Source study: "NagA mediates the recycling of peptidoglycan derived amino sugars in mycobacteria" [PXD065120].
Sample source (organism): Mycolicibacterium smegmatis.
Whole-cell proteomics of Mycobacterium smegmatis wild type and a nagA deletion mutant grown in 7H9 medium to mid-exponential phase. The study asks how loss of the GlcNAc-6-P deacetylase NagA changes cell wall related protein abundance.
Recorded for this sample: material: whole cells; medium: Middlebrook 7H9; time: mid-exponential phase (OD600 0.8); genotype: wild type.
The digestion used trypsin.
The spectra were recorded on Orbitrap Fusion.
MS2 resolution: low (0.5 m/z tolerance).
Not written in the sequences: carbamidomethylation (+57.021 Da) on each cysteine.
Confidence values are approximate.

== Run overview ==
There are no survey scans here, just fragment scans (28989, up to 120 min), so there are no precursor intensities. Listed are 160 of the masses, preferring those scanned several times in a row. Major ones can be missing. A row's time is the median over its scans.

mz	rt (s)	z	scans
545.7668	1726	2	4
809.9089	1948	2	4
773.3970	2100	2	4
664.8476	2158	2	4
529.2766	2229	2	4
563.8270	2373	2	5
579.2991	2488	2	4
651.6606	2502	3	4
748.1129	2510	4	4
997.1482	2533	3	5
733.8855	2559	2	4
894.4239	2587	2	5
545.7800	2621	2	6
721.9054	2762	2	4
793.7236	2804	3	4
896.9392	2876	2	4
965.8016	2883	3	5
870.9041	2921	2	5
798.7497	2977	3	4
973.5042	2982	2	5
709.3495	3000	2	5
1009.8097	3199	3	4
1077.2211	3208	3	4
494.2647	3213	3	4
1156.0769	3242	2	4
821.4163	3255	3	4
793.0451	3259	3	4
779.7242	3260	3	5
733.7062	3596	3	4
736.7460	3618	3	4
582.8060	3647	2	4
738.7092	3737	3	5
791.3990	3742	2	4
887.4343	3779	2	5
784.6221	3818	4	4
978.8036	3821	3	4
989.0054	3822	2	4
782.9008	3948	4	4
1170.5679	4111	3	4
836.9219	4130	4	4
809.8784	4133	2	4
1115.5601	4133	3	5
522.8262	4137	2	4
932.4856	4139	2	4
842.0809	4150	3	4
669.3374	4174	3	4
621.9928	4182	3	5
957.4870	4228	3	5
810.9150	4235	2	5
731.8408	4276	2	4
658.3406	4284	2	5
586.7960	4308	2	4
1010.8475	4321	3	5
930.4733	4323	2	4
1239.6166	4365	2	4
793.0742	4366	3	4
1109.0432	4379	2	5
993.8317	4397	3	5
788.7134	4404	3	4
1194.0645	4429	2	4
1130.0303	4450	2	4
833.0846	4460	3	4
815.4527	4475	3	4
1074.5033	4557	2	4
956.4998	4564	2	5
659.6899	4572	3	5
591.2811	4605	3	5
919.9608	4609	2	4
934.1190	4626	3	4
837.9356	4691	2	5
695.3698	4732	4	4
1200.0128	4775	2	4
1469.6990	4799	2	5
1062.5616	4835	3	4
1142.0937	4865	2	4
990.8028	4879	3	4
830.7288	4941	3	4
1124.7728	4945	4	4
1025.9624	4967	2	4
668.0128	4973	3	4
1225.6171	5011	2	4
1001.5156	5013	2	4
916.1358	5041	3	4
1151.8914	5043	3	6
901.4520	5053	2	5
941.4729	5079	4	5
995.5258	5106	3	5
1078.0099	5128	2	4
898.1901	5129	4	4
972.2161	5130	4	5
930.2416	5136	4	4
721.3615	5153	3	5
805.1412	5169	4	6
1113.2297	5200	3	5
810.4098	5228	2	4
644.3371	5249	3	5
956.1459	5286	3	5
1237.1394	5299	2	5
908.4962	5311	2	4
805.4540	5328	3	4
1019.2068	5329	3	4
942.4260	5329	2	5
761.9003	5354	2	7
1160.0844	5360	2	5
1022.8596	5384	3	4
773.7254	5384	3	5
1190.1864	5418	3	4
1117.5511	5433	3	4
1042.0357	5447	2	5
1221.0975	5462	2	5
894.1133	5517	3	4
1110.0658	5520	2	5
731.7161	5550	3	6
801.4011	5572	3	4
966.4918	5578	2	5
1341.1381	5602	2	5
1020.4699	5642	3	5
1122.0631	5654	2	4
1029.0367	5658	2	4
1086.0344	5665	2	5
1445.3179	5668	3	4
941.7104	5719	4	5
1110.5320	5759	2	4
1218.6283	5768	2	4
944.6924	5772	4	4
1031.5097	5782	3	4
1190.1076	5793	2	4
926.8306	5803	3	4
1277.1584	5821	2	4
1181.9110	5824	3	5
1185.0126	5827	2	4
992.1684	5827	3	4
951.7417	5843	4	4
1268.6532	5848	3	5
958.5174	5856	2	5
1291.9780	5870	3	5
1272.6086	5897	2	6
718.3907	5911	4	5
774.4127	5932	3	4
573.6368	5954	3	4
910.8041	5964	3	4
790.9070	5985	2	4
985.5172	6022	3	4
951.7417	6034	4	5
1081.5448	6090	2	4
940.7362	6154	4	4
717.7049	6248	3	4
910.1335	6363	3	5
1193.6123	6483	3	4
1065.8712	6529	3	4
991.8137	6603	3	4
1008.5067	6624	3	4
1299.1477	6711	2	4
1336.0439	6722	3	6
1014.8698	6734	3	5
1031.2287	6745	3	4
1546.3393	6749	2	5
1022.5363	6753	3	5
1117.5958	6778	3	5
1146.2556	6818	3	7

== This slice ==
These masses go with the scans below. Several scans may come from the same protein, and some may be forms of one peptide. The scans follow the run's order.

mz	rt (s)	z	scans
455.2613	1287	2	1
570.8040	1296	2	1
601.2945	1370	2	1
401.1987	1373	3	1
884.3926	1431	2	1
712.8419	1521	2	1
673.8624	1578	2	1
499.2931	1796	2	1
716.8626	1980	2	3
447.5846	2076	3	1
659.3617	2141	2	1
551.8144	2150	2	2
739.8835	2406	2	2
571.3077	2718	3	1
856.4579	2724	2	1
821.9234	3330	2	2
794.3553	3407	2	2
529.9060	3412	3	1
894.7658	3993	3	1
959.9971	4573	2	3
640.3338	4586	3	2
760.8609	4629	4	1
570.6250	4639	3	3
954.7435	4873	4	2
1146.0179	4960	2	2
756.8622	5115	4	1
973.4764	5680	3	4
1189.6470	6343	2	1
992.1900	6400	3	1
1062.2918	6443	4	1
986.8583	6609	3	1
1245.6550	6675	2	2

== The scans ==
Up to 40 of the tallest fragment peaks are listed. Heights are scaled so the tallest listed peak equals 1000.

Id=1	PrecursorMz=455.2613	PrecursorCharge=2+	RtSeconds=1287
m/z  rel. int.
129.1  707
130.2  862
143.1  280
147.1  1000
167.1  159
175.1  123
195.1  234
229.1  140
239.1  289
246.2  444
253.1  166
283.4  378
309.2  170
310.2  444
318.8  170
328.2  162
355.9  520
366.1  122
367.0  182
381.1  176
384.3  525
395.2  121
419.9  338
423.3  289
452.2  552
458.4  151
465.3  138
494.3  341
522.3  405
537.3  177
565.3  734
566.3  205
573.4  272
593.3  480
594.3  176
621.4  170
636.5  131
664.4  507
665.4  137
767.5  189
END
Rank 1: AAGHDIVVK
Probability correct: 99%
From: Pyridine nucleotide-disulfide oxidoreductase dimerization region (gorA, I7G0D4)
Fragment ions:
147.1  y1
246.2  y2
458.4  y4
573.4  y5
355.9  y6²⁺
767.5  y7
384.3  y7²⁺
419.9  y8²⁺
143.1  b2
452.2  b5
565.3  b6
283.4  b6²⁺
664.4  b7
129.1  y1-H2O
229.1  y2-NH3
328.2  y3-NH3
309.2  a4
537.3  a6
566.3  b6 iso1
665.4  b7 iso1

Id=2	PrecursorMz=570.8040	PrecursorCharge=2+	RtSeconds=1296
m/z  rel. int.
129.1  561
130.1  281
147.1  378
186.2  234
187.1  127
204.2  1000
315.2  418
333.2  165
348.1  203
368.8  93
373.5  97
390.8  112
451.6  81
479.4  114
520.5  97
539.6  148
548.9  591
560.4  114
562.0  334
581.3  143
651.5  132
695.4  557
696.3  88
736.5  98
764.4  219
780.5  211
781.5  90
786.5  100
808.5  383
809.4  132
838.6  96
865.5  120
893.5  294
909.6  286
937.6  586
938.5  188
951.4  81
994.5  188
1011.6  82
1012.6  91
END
Rank 1: TPRPENLEGK
Probability correct: 99%
From: 2-deoxy-D-gluconate 3-dehydrogenase (MSMEG_4117, A0QZR1)
Fragment ions:
147.1  y1
204.2  y2
333.2  y3
560.4  y5
786.5  y7
520.5  y9²⁺
581.3  b5
695.4  b6
808.5  b7
937.6  b8
994.5  b9
129.1  y1-H2O
186.2  y2-H2O
315.2  y3-H2O
780.5  a7
562.0  p-H2O²⁺
696.3  b6 iso1
809.4  b7 iso1
938.5  b8 iso1

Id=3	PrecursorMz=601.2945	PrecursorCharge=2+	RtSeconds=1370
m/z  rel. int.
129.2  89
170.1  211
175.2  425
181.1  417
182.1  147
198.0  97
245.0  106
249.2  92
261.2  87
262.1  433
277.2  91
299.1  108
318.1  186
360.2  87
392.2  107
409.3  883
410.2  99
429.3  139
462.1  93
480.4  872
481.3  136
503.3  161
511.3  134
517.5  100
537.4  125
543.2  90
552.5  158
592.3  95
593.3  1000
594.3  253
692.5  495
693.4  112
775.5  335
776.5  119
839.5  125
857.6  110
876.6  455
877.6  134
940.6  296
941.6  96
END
Rank 1: NM(+15.99)TM(+15.99)VLAPHR
Probability correct: 99%
From: Translation initiation factor IF-3 (infC, I7GC56)
Fragment ions:
175.2  y1
409.3  y3
480.4  y4
593.3  y5
692.5  y6
839.5  y7
940.6  y8
262.1  b2
392.2  y3-NH3
410.2  y3 iso1
481.3  y4 iso1
594.3  y5 iso1
693.4  y6 iso1
941.6  y8 iso1

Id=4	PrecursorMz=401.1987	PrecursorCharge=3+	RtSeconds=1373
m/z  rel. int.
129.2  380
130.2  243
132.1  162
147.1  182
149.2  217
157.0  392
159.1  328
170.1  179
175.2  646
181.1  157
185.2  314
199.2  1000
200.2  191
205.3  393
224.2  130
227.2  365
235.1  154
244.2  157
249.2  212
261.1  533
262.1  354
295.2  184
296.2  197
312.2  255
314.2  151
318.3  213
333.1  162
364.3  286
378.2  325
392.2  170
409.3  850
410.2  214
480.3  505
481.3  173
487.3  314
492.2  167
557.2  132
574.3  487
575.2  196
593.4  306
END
The same neutral mass as scan 3, in a different charge state and at about the same time. The peaks in common include scan 3's y1, y3, y4 and y5.
Rank 1: NM(+15.99)TM(+15.99)VLAPHR
Probability correct: 99%
From: Translation initiation factor IF-3 (infC, I7GC56)
Fragment ions:
175.2  y1
312.2  y2
409.3  y3
205.3  y3²⁺
480.3  y4
593.4  y5
295.2  y2-NH3
392.2  y3-NH3
244.2  b2-H2O
492.2  b4-H2O
296.2  b5-H2O²⁺
410.2  y3 iso1
481.3  y4 iso1

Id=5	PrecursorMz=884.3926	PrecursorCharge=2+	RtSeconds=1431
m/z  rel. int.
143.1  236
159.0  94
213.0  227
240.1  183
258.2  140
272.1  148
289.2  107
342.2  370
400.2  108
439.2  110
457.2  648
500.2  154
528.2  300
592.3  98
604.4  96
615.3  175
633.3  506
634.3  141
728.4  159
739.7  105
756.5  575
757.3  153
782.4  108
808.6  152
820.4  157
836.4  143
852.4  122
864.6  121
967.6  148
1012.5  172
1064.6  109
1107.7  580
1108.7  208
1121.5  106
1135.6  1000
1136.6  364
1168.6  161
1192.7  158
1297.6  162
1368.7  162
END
Rank 1: AAEQAERPGGPAPDEDAS
Probability correct: 99%
From: Translation initiation factor IF-3 (infC, I7GC56)
Fragment ions:
633.3  y6
1012.5  y11
1168.6  y12
1297.6  y13
1368.7  y14
143.1  b2
272.1  b3
400.2  b4
756.5  b7
967.6  b10
1064.6  b11
1135.6  b12
615.3  y6-H2O
836.4  b8-NH3
728.4  a7
1107.7  a12
634.3  y6 iso1
757.3  b7 iso1
1136.6  b12 iso1

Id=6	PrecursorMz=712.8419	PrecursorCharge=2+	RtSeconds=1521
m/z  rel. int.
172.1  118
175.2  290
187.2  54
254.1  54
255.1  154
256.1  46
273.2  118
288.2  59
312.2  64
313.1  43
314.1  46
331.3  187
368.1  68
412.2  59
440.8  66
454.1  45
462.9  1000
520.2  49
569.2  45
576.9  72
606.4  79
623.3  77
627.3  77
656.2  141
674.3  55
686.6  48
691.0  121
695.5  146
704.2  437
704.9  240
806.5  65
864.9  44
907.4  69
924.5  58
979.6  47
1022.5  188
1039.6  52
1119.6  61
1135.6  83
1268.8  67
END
Rank 1: NGTIDTAEYERR
Probability correct: 99%
From: 5-methyltetrahydropteroyltriglutamate--homocysteine methyltransferase (metE, A0R6Q9)
Fragment ions:
175.2  y1
331.3  y2
623.3  y4
412.2  y6²⁺
924.5  y7
462.9  y7²⁺
1039.6  y8
520.2  y8²⁺
576.9  y9²⁺
627.3  y10²⁺
172.1  b2
273.2  b3
314.1  y2-NH3
606.4  y4-NH3
806.5  y6-NH3
907.4  y7-NH3
1022.5  y8-NH3
1135.6  y9-NH3
255.1  b3-H2O
368.1  b4-H2O
656.2  y11²⁺ or b7-NH3
704.2  p-H2O²⁺

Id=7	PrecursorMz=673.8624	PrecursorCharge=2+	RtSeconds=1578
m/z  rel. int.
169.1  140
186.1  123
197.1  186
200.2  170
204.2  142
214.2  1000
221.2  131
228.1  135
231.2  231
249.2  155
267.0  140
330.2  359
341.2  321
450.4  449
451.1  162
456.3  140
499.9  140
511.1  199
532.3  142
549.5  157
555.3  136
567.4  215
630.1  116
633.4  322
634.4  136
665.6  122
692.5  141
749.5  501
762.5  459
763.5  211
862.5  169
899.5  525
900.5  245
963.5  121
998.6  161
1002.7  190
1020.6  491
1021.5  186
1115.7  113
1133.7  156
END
Rank 1: GRILGAFEQAER
Probability correct: 60%
Next best: other [40%]
From: NADH:ubiquinone reductase (non-electrogenic) (ndh, A0QYD6), if the peptide is right
Fragment ions:
1020.6  y9
511.1  y9²⁺
1133.7  y10
567.4  y10²⁺
214.2  b2
1115.7  y10-H2O
197.1  b2-NH3
186.1  a2
1021.5  y9 iso1

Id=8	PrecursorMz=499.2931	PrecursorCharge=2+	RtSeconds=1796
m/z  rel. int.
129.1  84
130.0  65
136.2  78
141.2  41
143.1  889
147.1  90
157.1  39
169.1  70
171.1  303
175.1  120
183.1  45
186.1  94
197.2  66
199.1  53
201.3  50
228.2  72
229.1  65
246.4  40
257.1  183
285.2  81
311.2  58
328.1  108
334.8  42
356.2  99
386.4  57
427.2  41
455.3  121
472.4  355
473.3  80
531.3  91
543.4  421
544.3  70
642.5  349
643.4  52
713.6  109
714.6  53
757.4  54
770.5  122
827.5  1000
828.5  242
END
Rank 1: AVGGAVAPISR
Probability correct: 99%
From: 5-methyltetrahydropteroyltriglutamate--homocysteine methyltransferase (metE, A0R6Q9)
Fragment ions:
175.1  y1
472.4  y4
543.4  y5
642.5  y6
713.6  y7
770.5  y8
827.5  y9
171.1  b2
228.2  b3
285.2  b4
356.2  b5
455.3  b6
157.1  y1-H2O
143.1  a2
257.1  a4
473.3  y4 iso1
544.3  y5 iso1
643.4  y6 iso1
714.6  y7 iso1
828.5  y9 iso1

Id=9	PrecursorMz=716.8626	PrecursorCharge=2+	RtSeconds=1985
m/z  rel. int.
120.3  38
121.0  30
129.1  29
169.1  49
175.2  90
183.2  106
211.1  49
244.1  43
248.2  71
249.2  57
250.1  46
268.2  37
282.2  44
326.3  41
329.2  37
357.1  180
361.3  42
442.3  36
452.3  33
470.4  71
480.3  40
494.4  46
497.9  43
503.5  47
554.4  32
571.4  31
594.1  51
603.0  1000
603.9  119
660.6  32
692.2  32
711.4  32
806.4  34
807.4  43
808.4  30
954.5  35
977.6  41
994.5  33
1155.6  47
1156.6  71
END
Rank 1: IDPIAAGGEDYRR
Probability correct: 99%
From: Pyridine nucleotide-disulfide oxidoreductase dimerization region (gorA, I7G0D4)
Fragment ions:
175.2  y1
494.4  y3
994.5  y9
497.9  y9²⁺
554.4  y10²⁺
603.0  y11²⁺
660.6  y12²⁺
326.3  b3
977.6  y9-NH3
211.1  b2-H2O
806.4  b9-H2O

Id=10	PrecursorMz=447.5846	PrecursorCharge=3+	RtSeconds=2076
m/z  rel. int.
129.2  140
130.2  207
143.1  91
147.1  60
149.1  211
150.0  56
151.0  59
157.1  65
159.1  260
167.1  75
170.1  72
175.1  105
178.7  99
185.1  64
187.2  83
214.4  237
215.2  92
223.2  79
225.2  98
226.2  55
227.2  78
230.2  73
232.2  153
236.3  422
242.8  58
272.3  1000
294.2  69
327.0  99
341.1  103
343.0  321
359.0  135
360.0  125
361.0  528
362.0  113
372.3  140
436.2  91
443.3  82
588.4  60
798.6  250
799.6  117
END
Rank 1: RRDDPLAALSAR
Probability correct: 98%
From: Two-component system response regulator (MSMEI_0957, I7FXE1)
Fragment ions:
175.1  y1
167.1  y3²⁺
588.4  y6
798.6  y8
272.3  b4²⁺
129.2  a1
799.6  y8 iso1

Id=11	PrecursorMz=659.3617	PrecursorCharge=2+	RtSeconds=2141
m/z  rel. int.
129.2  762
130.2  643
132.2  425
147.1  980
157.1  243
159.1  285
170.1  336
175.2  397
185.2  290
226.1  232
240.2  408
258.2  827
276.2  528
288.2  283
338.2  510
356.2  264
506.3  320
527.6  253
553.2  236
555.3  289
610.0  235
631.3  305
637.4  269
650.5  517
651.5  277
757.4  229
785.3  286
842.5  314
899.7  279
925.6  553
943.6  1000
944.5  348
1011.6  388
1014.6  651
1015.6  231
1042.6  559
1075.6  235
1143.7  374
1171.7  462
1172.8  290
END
Rank 1: RLWVTEGTVEK
Probability correct: 99%
From: Two-component system response regulator (MSMEI_0957, I7FXE1)
Fragment ions:
147.1  y1
276.2  y2
555.3  b4
785.3  b6
842.5  b7
943.6  b8
1042.6  b9
1171.7  b10
129.2  a1
757.4  a6
258.2  y2-H2O or y5-H2O²⁺
650.5  p-H2O²⁺
159.1  W immonium
944.5  b8 iso1
1172.8  b10 iso1

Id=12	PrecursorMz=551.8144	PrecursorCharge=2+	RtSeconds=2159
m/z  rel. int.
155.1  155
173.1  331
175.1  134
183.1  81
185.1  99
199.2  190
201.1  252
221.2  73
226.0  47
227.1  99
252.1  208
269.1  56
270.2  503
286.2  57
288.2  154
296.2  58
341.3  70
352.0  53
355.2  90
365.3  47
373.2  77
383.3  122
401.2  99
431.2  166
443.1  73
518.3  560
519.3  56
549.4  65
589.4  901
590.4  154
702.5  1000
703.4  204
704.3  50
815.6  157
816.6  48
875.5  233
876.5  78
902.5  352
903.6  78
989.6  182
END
Rank 1: LSSILASGAQR
Probability correct: 99%
From: 5-methyltetrahydropteroyltriglutamate--homocysteine methyltransferase (metE, A0R6Q9)
Fragment ions:
175.1  y1
431.2  y4
518.3  y5
589.4  y6
702.5  y7
352.0  y7²⁺
815.6  y8
902.5  y9
989.6  y10
201.1  b2
288.2  b3
401.2  b4
183.1  b2-H2O
270.2  b3-H2O
383.3  b4-H2O
173.1  a2
373.2  a4
519.3  y5 iso1
590.4  y6 iso1
703.4  y7 iso1
816.6  y8 iso1
903.6  y9 iso1

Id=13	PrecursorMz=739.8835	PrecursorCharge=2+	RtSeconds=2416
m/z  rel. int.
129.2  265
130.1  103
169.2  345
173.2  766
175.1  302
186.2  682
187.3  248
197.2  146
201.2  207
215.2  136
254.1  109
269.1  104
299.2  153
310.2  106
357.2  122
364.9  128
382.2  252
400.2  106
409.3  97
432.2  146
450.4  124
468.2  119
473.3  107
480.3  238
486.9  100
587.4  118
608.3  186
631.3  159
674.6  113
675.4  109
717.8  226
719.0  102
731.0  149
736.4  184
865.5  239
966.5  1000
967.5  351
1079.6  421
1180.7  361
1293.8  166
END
Rank 1: GQLTITEQQAYAR
Probability correct: 99%
From: NADH:ubiquinone reductase (non-electrogenic) (ndh, A0QYD6)
Fragment ions:
175.1  y1
409.3  y3
480.3  y4
608.3  y5
736.4  y6
865.5  y7
966.5  y8
1079.6  y9
1180.7  y10
1293.8  y11
186.2  b2
299.2  b3
400.2  b4
169.2  b2-NH3
382.2  b4-H2O
731.0  p-H2O²⁺
967.5  y8 iso1

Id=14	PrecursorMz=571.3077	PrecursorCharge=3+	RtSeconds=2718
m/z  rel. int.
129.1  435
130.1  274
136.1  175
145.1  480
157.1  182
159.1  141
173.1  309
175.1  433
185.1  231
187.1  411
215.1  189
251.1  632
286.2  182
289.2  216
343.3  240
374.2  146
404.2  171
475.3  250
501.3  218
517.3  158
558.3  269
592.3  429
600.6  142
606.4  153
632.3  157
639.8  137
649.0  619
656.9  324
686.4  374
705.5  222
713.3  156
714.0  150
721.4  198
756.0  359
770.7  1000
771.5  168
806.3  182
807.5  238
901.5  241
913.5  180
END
Rank 1: TANLLRDELGAGPQTR
Probability correct: 99%
From: TIGR03089 family protein (MSMEG_1823, A0QTF6)
Fragment ions:
175.1  y1
404.2  y3
501.3  y4
251.1  y4²⁺
558.3  y5
686.4  y7
600.6  y11²⁺
656.9  y12²⁺
713.3  y13²⁺
770.7  y14²⁺
806.3  y15²⁺
173.1  b2
913.5  b8
606.4  b12²⁺
157.1  y1-H2O
145.1  a2

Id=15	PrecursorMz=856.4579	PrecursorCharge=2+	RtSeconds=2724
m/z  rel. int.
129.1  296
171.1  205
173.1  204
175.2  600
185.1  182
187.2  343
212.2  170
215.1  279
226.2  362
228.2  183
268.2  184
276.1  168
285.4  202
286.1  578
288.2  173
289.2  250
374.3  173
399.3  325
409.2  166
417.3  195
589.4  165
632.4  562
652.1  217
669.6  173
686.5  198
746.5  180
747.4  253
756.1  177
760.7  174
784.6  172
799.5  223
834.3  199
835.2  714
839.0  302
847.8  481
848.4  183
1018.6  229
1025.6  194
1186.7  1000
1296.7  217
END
Same neutral mass as scan 14, in a different charge state and at about the same time. Recurring here: that scan's b2, y1 and y7.
Rank 1: TANLLRDELGAGPQTR
Probability correct: 90%
From: TIGR03089 family protein (MSMEG_1823, A0QTF6)
Fragment ions:
175.2  y1
276.1  y2
686.5  y7
799.5  y8
173.1  b2
669.6  b6
784.6  b7
1025.6  y10-H2O
847.8  p-H2O²⁺

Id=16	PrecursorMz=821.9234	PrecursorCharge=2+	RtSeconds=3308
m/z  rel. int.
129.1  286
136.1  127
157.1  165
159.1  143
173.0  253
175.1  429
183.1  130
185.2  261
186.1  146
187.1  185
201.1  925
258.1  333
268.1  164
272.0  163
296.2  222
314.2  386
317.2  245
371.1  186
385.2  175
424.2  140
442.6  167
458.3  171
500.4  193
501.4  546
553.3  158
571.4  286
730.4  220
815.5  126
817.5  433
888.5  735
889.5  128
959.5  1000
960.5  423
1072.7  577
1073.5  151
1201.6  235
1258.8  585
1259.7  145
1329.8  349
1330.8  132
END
Rank 1: EAIAGEIAASNDAIAAR
Probability correct: 99%
From: 5-methyltetrahydropteroyltriglutamate--homocysteine methyltransferase (metE, A0R6Q9)
Fragment ions:
175.1  y1
317.2  y3
501.4  y5
730.4  y7
817.5  y8
888.5  y9
959.5  y10
1072.7  y11
1201.6  y12
1258.8  y13
1329.8  y14
201.1  b2
314.2  b3
385.2  b4
571.4  b6
157.1  y1-H2O
183.1  b2-H2O
296.2  b3-H2O
424.2  b5-H2O
553.3  b6-H2O
173.0  a2
889.5  y9 iso1
960.5  y10 iso1
1073.5  y11 iso1
1259.7  y13 iso1
1330.8  y14 iso1

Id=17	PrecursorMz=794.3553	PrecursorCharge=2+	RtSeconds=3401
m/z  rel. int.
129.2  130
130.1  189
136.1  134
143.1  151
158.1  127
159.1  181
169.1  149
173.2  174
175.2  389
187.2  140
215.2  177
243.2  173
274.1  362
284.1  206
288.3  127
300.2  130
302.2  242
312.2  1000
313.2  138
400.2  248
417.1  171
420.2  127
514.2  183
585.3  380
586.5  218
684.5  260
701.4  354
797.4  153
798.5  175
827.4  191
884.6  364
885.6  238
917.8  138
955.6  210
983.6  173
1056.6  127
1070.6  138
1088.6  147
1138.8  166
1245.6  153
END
Rank 1: DWDDTASLVASDHR
Probability correct: 98%
From: Pyridine nucleotide-disulfide oxidoreductase dimerization region (gorA, I7G0D4)
Fragment ions:
175.2  y1
312.2  y2
585.3  y5
684.5  y6
797.4  y7
884.6  y8
955.6  y9
1056.6  y10
302.2  b2
417.1  b3
158.1  y1-NH3
284.1  b2-H2O
400.2  b3-NH3
514.2  b4-H2O
274.1  a2
159.1  W immonium
885.6  y8 iso1

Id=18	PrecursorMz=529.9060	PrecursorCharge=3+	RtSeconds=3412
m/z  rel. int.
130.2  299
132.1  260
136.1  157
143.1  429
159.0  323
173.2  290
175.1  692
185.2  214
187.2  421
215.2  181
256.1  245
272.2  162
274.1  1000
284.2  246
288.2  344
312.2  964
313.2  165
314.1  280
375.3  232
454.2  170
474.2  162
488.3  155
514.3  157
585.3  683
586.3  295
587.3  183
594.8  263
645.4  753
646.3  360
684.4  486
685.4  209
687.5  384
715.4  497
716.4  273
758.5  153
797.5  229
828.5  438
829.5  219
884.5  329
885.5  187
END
The same neutral mass as scan 17, in a different charge state and at about the same time. Recurring here: scan 17's y1, y2, y5, y6, y7 and y8.
Rank 1: DWDDTASLVASDHR
Probability correct: 99%
From: Pyridine nucleotide-disulfide oxidoreductase dimerization region (gorA, I7G0D4)
Fragment ions:
175.1  y1
312.2  y2
514.3  y4
585.3  y5
684.4  y6
797.5  y7
884.5  y8
284.2  b2-H2O
274.1  a2
159.0  W immonium
685.4  y6 iso1
885.5  y8 iso1

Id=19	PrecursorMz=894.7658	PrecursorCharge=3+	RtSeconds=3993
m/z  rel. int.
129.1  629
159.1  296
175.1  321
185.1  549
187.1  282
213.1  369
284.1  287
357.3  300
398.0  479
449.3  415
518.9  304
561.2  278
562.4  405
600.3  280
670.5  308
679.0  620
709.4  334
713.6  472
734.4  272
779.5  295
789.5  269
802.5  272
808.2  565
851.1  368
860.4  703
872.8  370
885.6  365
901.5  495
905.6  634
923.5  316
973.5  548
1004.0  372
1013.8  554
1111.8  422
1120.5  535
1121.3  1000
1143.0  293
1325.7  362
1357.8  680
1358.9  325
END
Rank 1: MEHYDLAIIGTGSGNSIVDDRYAGK
Probability correct: 90%
From: Pyridine nucleotide-disulfide oxidoreductase dimerization region (gorA, I7G0D4)
Fragment ions:
709.4  y6
923.5  y8
518.9  y9²⁺
562.4  y10²⁺
1004.0  y20²⁺
1143.0  y22²⁺
808.2  y23³⁺
398.0  b3
561.2  b4
789.5  b6
860.4  b7
973.5  b8
129.1  y1-H2O
187.1  y2-NH3
802.5  y23-H2O³⁺ or y23-NH3³⁺

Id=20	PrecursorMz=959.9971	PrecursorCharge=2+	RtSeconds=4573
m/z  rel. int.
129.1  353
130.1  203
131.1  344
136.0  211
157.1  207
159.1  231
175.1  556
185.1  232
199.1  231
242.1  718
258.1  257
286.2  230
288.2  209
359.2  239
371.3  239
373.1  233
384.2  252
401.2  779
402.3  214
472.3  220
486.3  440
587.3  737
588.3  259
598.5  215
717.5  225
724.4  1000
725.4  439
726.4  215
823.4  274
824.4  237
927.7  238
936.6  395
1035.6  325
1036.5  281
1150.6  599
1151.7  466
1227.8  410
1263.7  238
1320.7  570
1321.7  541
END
Rank 1: LQEDLGLDVLVHGEPER
Probability correct: 99%
From: 5-methyltetrahydropteroyltriglutamate--homocysteine methyltransferase (metE, A0R6Q9)
Fragment ions:
175.1  y1
401.2  y3
587.3  y5
724.4  y6
823.4  y7
936.6  y8
1035.6  y9
1150.6  y10
1263.7  y11
1320.7  y12
717.5  y13²⁺
242.1  b2
371.3  b3
486.3  b4
157.1  y1-H2O
286.2  y2-H2O
384.2  y3-NH3
402.3  y3 iso1
588.3  y5 iso1
725.4  y6 iso1
1151.7  y10 iso1
1321.7  y12 iso1

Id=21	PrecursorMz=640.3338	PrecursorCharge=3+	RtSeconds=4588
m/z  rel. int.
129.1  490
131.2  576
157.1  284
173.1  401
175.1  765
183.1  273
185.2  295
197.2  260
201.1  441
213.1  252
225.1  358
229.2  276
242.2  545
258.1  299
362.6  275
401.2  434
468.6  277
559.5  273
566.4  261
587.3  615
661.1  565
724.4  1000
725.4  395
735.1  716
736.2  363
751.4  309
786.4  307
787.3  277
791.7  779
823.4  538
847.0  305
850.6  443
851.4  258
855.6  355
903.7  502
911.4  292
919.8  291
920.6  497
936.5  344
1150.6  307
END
The same neutral mass as scan 20, in a different charge state and at about the same time. Recurring here: scan 20's b2, y1, y3, y5, y6, y7, y8 and y10.
Rank 1: LQEDLGLDVLVHGEPER
Probability correct: 99%
From: 5-methyltetrahydropteroyltriglutamate--homocysteine methyltransferase (metE, A0R6Q9)
Fragment ions:
175.1  y1
401.2  y3
201.1  y3²⁺
587.3  y5
724.4  y6
362.6  y6²⁺
823.4  y7
936.5  y8
468.6  y8²⁺
1150.6  y10
661.1  y12²⁺
903.7  y16²⁺
242.2  b2
157.1  y1-H2O
225.1  b2-NH3
725.4  y6 iso1

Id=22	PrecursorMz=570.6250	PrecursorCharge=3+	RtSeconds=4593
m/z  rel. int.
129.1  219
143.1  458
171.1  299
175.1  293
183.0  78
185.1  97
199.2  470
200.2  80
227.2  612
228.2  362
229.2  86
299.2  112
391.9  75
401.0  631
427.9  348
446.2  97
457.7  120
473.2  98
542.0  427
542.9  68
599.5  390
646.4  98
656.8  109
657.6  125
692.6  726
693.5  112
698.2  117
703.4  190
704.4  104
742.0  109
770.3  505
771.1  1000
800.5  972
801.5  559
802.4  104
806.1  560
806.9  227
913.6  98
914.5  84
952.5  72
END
Rank 1: VAGVADDLDRYFAAAR
Probability correct: 99%
From: 5-methyltetrahydropteroyltriglutamate--homocysteine methyltransferase (metE, A0R6Q9)
Fragment ions:
175.1  y1
698.2  y6
427.9  y7²⁺
542.0  y9²⁺
599.5  y10²⁺
656.8  y11²⁺
692.6  y12²⁺
742.0  y13²⁺
770.3  y14²⁺
806.1  y15²⁺
171.1  b2
952.5  y8-NH3
143.1  a2
299.2  y3-H2O or a4

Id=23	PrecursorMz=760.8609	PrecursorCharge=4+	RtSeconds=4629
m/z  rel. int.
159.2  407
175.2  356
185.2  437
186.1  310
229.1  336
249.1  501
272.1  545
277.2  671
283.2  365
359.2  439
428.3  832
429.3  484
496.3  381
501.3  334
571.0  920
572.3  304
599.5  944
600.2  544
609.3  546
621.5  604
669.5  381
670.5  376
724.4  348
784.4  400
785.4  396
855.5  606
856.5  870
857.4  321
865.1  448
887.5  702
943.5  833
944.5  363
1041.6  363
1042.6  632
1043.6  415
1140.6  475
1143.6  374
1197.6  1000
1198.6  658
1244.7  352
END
Rank 1: SHM(+15.99)EVLDDLNAAGFGNGVGPGVYDIHSPR
Probability correct: 99%
From: 5-methyltetrahydropteroyltriglutamate--homocysteine methyltransferase (metE, A0R6Q9)
Fragment ions:
175.2  y1
272.1  y2
359.2  y3
496.3  y4
609.3  y5
724.4  y6
887.5  y7
1043.6  y9
1140.6  y10
1197.6  y11
599.5  y11²⁺
865.1  y17²⁺
501.3  b4
600.2  b5
943.5  b8
621.5  b11²⁺
944.5  b8 iso1
1198.6  y11 iso1

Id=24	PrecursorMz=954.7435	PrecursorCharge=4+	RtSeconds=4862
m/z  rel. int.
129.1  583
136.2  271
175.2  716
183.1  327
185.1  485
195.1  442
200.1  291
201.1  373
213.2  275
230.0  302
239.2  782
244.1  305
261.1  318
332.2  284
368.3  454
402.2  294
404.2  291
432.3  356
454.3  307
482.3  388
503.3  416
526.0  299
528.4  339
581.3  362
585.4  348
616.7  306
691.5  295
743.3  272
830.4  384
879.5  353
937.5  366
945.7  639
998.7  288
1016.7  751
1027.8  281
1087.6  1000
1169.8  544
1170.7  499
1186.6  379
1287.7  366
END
Rank 1: THENVIGSHQDGDRIVLELDDGKTVAADTLLVATGR
Probability correct: 90%
From: Pyridine nucleotide-disulfide oxidoreductase dimerization region (gorA, I7G0D4)
Fragment ions:
175.2  y1
404.2  y4
503.3  y5
945.7  y9
1016.7  y10
1087.6  y11
1186.6  y12
1287.7  y13
239.2  b2
368.3  b3
482.3  b4
581.3  b5
998.7  y10-H2O
830.4  y8 or b15²⁺

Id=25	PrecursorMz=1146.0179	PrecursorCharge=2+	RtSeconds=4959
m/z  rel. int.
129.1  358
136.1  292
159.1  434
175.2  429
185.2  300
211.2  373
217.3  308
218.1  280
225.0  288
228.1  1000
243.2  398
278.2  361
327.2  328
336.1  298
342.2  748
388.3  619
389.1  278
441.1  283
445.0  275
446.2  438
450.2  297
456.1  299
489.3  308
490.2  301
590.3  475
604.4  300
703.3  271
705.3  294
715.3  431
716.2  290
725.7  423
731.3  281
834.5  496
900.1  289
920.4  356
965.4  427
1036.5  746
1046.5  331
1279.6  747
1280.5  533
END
Rank 1: VQNYGDTAYGWAMEDTTGIAK
Probability correct: 99%
From: Pyridine nucleotide-disulfide oxidoreductase dimerization region (gorA, I7G0D4)
Fragment ions:
218.1  y2
388.3  y4
489.3  y5
590.3  y6
705.3  y7
834.5  y8
965.4  y9
1036.5  y10
1279.6  y12
228.1  b2
342.2  b3
129.1  y1-H2O
211.2  b2-NH3
136.1  Y immonium
159.1  W immonium
1280.5  y12 iso1

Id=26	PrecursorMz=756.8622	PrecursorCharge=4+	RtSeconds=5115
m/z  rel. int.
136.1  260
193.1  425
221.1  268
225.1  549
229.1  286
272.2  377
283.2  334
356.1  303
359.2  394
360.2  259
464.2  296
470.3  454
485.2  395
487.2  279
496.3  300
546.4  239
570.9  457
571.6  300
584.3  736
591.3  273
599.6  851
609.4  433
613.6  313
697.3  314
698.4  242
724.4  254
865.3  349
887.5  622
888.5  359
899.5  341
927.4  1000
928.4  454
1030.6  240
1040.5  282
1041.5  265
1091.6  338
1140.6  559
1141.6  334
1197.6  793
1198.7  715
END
Relative to scan 23, this peptide measures about 15.99 Da lighter. Shared peaks include scan 23's y3, y4, y5, y6, y7, y10, y11 and y11²⁺. Shifted by that mass, divided by the ion's charge: that scan's b4 to 485.2, b5 to 584.3, b8 to 927.4, b11²⁺ to 613.6.
Rank 1: SHMEVLDDLNAAGFGNGVGPGVYDIHSPR
Probability correct: 99%
From: 5-methyltetrahydropteroyltriglutamate--homocysteine methyltransferase (metE, A0R6Q9)
Fragment ions:
272.2  y2
359.2  y3
496.3  y4
609.4  y5
724.4  y6
887.5  y7
1140.6  y10
570.9  y10²⁺
1197.6  y11
599.6  y11²⁺
225.1  b2
356.1  b3
485.2  b4
584.3  b5
697.3  b6
927.4  b8
464.2  b8²⁺
1040.5  b9
613.6  b11²⁺
591.3  y5-H2O
865.3  y17²⁺ or b17²⁺
136.1  Y immonium
888.5  y7 iso1
928.4  b8 iso1
1141.6  y10 iso1
1198.7  y11 iso1

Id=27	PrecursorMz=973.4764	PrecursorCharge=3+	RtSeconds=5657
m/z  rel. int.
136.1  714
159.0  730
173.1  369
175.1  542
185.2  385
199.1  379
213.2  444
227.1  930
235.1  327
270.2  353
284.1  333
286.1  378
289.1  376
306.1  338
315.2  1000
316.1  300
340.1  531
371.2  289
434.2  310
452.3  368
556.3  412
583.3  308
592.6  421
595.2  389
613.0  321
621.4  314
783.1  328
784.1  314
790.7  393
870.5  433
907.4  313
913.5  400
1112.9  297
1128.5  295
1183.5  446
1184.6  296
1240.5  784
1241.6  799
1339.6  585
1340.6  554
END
Rank 1: WFDTNYHYIVPELGPDTSFALHPAK
Probability correct: 90%
From: 5-methyltetrahydropteroyltriglutamate--homocysteine methyltransferase (metE, A0R6Q9)
Fragment ions:
315.2  y3
452.3  y4
870.5  y8
1183.5  y11
1128.5  y20²⁺
1339.6  b10
434.2  y4-H2O
306.1  a2
783.1  b12²⁺ or y7
790.7  y15²⁺ or y21³⁺
1240.5  b9 or y12
136.1  Y immonium
159.0  W immonium
1184.6  y11 iso1
1340.6  b10 iso1

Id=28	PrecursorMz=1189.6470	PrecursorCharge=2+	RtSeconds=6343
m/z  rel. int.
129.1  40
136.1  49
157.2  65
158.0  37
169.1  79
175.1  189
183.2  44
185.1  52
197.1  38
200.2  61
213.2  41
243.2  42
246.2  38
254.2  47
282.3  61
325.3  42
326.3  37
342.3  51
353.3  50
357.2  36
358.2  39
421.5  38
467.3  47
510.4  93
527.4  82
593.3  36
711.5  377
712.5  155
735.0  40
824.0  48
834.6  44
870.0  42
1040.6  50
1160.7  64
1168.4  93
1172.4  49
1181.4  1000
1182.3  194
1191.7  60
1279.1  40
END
Rank 1: RPALFVASYFGELTDALPALAR
Probability correct: 90%
From: 5-methyltetrahydropteroyltriglutamate--homocysteine methyltransferase (metE, A0R6Q9)
Fragment ions:
175.1  y1
246.2  y2
527.4  y5
711.5  y7
1040.6  y10
254.2  b2
325.3  b3
157.2  y1-H2O
342.3  y3-NH3
510.4  y5-NH3
1191.7  b11-H2O
129.1  a1
136.1  Y immonium
712.5  y7 iso1

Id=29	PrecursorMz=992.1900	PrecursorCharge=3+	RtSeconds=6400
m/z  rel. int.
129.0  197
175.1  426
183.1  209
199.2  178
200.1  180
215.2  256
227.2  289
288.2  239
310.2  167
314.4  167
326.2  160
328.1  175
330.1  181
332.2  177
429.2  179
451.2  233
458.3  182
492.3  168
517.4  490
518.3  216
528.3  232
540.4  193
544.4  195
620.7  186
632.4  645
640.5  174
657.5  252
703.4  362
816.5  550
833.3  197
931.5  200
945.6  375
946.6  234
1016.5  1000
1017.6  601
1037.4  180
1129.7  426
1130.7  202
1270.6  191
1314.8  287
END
Rank 1: LLTFTVVGAGPTGVEM(+15.99)AGQIAELADQTLR
Probability correct: 90%
From: NADH:ubiquinone reductase (non-electrogenic) (ndh, A0QYD6)
Fragment ions:
175.1  y1
288.2  y2
517.4  y4
632.4  y5
703.4  y6
816.5  y7
945.6  y8
1016.5  y9
1129.7  y10
1314.8  y12
1037.4  y20²⁺
227.2  b2
328.1  b3
310.2  b3-H2O
199.2  a2
657.5  b14²⁺ or b6-H2O
518.3  y4 iso1
946.6  y8 iso1
1017.6  y9 iso1
1130.7  y10 iso1

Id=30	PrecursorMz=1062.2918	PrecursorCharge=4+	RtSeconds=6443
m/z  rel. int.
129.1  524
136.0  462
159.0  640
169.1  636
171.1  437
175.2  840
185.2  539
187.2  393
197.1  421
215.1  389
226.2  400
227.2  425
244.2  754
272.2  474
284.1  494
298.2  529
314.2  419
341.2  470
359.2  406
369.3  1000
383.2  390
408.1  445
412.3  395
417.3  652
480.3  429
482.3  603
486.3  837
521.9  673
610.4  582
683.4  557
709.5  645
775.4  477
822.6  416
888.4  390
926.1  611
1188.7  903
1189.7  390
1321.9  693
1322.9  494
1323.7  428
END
Rank 1: RDTWESLTAAGLDSVPVNTFSYYDHVLDTAVLVGALPPR
Probability correct: 90%
From: 5-methyltetrahydropteroyltriglutamate--homocysteine methyltransferase (metE, A0R6Q9)
Fragment ions:
175.2  y1
369.3  y3
185.2  y3²⁺
482.3  y4
610.4  y6
709.5  y7
822.6  y8
1321.9  y13
187.2  b3²⁺
775.4  b6
888.4  b7
1188.7  b11
129.1  a1
244.2  a2
272.2  y2 or b2
136.0  Y immonium
159.0  W immonium
1189.7  b11 iso1

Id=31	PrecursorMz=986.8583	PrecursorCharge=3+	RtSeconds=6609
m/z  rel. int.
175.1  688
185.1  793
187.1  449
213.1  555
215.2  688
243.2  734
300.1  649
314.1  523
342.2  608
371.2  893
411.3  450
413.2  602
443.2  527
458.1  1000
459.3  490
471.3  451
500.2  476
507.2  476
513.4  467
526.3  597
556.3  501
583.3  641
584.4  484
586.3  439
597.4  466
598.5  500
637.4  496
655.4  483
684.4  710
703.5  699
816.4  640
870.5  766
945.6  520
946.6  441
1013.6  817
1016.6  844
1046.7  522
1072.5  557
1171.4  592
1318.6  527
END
Compared with scan 29, the neutral mass is about 16.00 Da lighter. The peaks in common include scan 29's y1, y6, y7, y8 and y9.
Rank 1: LLTFTVVGAGPTGVEMAGQIAELADQTLR
Probability correct: 60%
Next best: other [40%]
From: NADH:ubiquinone reductase (non-electrogenic) (ndh, A0QYD6), if the peptide is right
Fragment ions:
175.1  y1
703.5  y6
816.4  y7
945.6  y8
1016.6  y9
1072.5  b22²⁺

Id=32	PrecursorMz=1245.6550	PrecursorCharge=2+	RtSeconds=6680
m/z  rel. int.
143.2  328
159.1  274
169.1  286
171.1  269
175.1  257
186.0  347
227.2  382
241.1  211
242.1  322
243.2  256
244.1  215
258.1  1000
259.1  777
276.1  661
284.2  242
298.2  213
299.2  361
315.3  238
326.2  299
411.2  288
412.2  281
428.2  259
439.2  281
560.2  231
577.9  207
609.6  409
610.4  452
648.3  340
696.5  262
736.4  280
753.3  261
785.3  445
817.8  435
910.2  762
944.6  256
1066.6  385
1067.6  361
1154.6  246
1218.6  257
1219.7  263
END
Rank 1: GQYWIHPALPEVIENALLGLQE
Probability correct: 90%
From: Pyridine nucleotide-disulfide oxidoreductase dimerization region (gorA, I7G0D4)
Fragment ions:
276.1  y2
186.0  b2
648.3  b5
785.3  b6
1066.6  b9
696.5  b12²⁺
910.2  b16²⁺
258.1  y2-H2O
428.2  y4-H2O
169.1  b2-NH3
159.1  W immonium

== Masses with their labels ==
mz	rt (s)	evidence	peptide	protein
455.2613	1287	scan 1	AAGHDIVVK	gorA
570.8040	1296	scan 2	TPRPENLEGK	2-deoxy-D-gluconate 3-dehydrogenase (A0QZR1)
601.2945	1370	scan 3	NM(+15.99)TM(+15.99)VLAPHR	infC
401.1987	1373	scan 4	NM(+15.99)TM(+15.99)VLAPHR	infC
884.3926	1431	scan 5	AAEQAERPGGPAPDEDAS	infC
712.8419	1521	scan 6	NGTIDTAEYERR	metE
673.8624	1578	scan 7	GRILGAFEQAER (uncertain)	ndh, if the peptide is right
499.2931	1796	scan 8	AVGGAVAPISR	metE
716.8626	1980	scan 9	IDPIAAGGEDYRR	gorA
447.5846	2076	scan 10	RRDDPLAALSAR	Two-component system response regulator (I7FXE1)
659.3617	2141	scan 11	RLWVTEGTVEK	Two-component system response regulator (I7FXE1)
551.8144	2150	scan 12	LSSILASGAQR	metE
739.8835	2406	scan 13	GQLTITEQQAYAR	ndh
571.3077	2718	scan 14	TANLLRDELGAGPQTR	TIGR03089 family protein (A0QTF6)
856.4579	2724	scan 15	TANLLRDELGAGPQTR	TIGR03089 family protein (A0QTF6)
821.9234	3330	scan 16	EAIAGEIAASNDAIAAR	metE
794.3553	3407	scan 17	DWDDTASLVASDHR	gorA
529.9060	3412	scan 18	DWDDTASLVASDHR	gorA
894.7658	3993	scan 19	MEHYDLAIIGTGSGNSIVDDRYAGK	gorA
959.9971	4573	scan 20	LQEDLGLDVLVHGEPER	metE
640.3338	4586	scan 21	LQEDLGLDVLVHGEPER	metE
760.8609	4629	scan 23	SHM(+15.99)EVLDDLNAAGFGNGVGPGVYDIHSPR	metE
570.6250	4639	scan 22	VAGVADDLDRYFAAAR	metE
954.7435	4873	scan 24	THENVIGSHQDGDRIVLELDDGKTVAADTLLVATGR	gorA
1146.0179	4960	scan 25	VQNYGDTAYGWAMEDTTGIAK	gorA
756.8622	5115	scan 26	SHMEVLDDLNAAGFGNGVGPGVYDIHSPR	metE
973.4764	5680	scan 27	WFDTNYHYIVPELGPDTSFALHPAK	metE
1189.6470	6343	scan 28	RPALFVASYFGELTDALPALAR	metE
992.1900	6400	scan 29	LLTFTVVGAGPTGVEM(+15.99)AGQIAELADQTLR	ndh
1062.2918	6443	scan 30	RDTWESLTAAGLDSVPVNTFSYYDHVLDTAVLVGALPPR	metE
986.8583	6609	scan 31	LLTFTVVGAGPTGVEMAGQIAELADQTLR (uncertain)	ndh, if the peptide is right
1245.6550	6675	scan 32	GQYWIHPALPEVIENALLGLQE	gorA

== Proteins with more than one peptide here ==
- Scans 1, 9, 17, 18, 19, 24, 25 and 32: 7 peptides of Pyridine nucleotide-disulfide oxidoreductase dimerization region (gorA, I7G0D4). These scans cover residues 1-25, 88-100, 231-266, 331-344, 368-397 and 440-461 of its 461 residues.
- Scans 3, 4 and 5: 2 peptides of Translation initiation factor IF-3 (infC, I7GC56). These scans cover residues 249-258 and 266-283 of its 283 residues.
- Scans 6, 8, 12, 16, 20, 21, 22, 23, 26, 27, 28 and 30: 10 peptides of 5-methyltetrahydropteroyltriglutamate--homocysteine methyltransferase (metE, A0R6Q9). These scans cover residues 59-113, 130-154, 185-195, 250-271, 383-399, 414-424, 466-477, 488-504 and 686-714 of its 771 residues.
- Scans 10 and 11: 2 peptides of Two-component system response regulator (MSMEI_0957, I7FXE1). These scans cover residues 145-156 and 176-186 of its 217 residues.
- Scans 13 and 29: 2 peptides of NADH:ubiquinone reductase (non-electrogenic) (ndh, A0QYD6). These scans cover residues 167-195 and 424-436 of its 457 residues. Scans 7 and 31 may belong here too.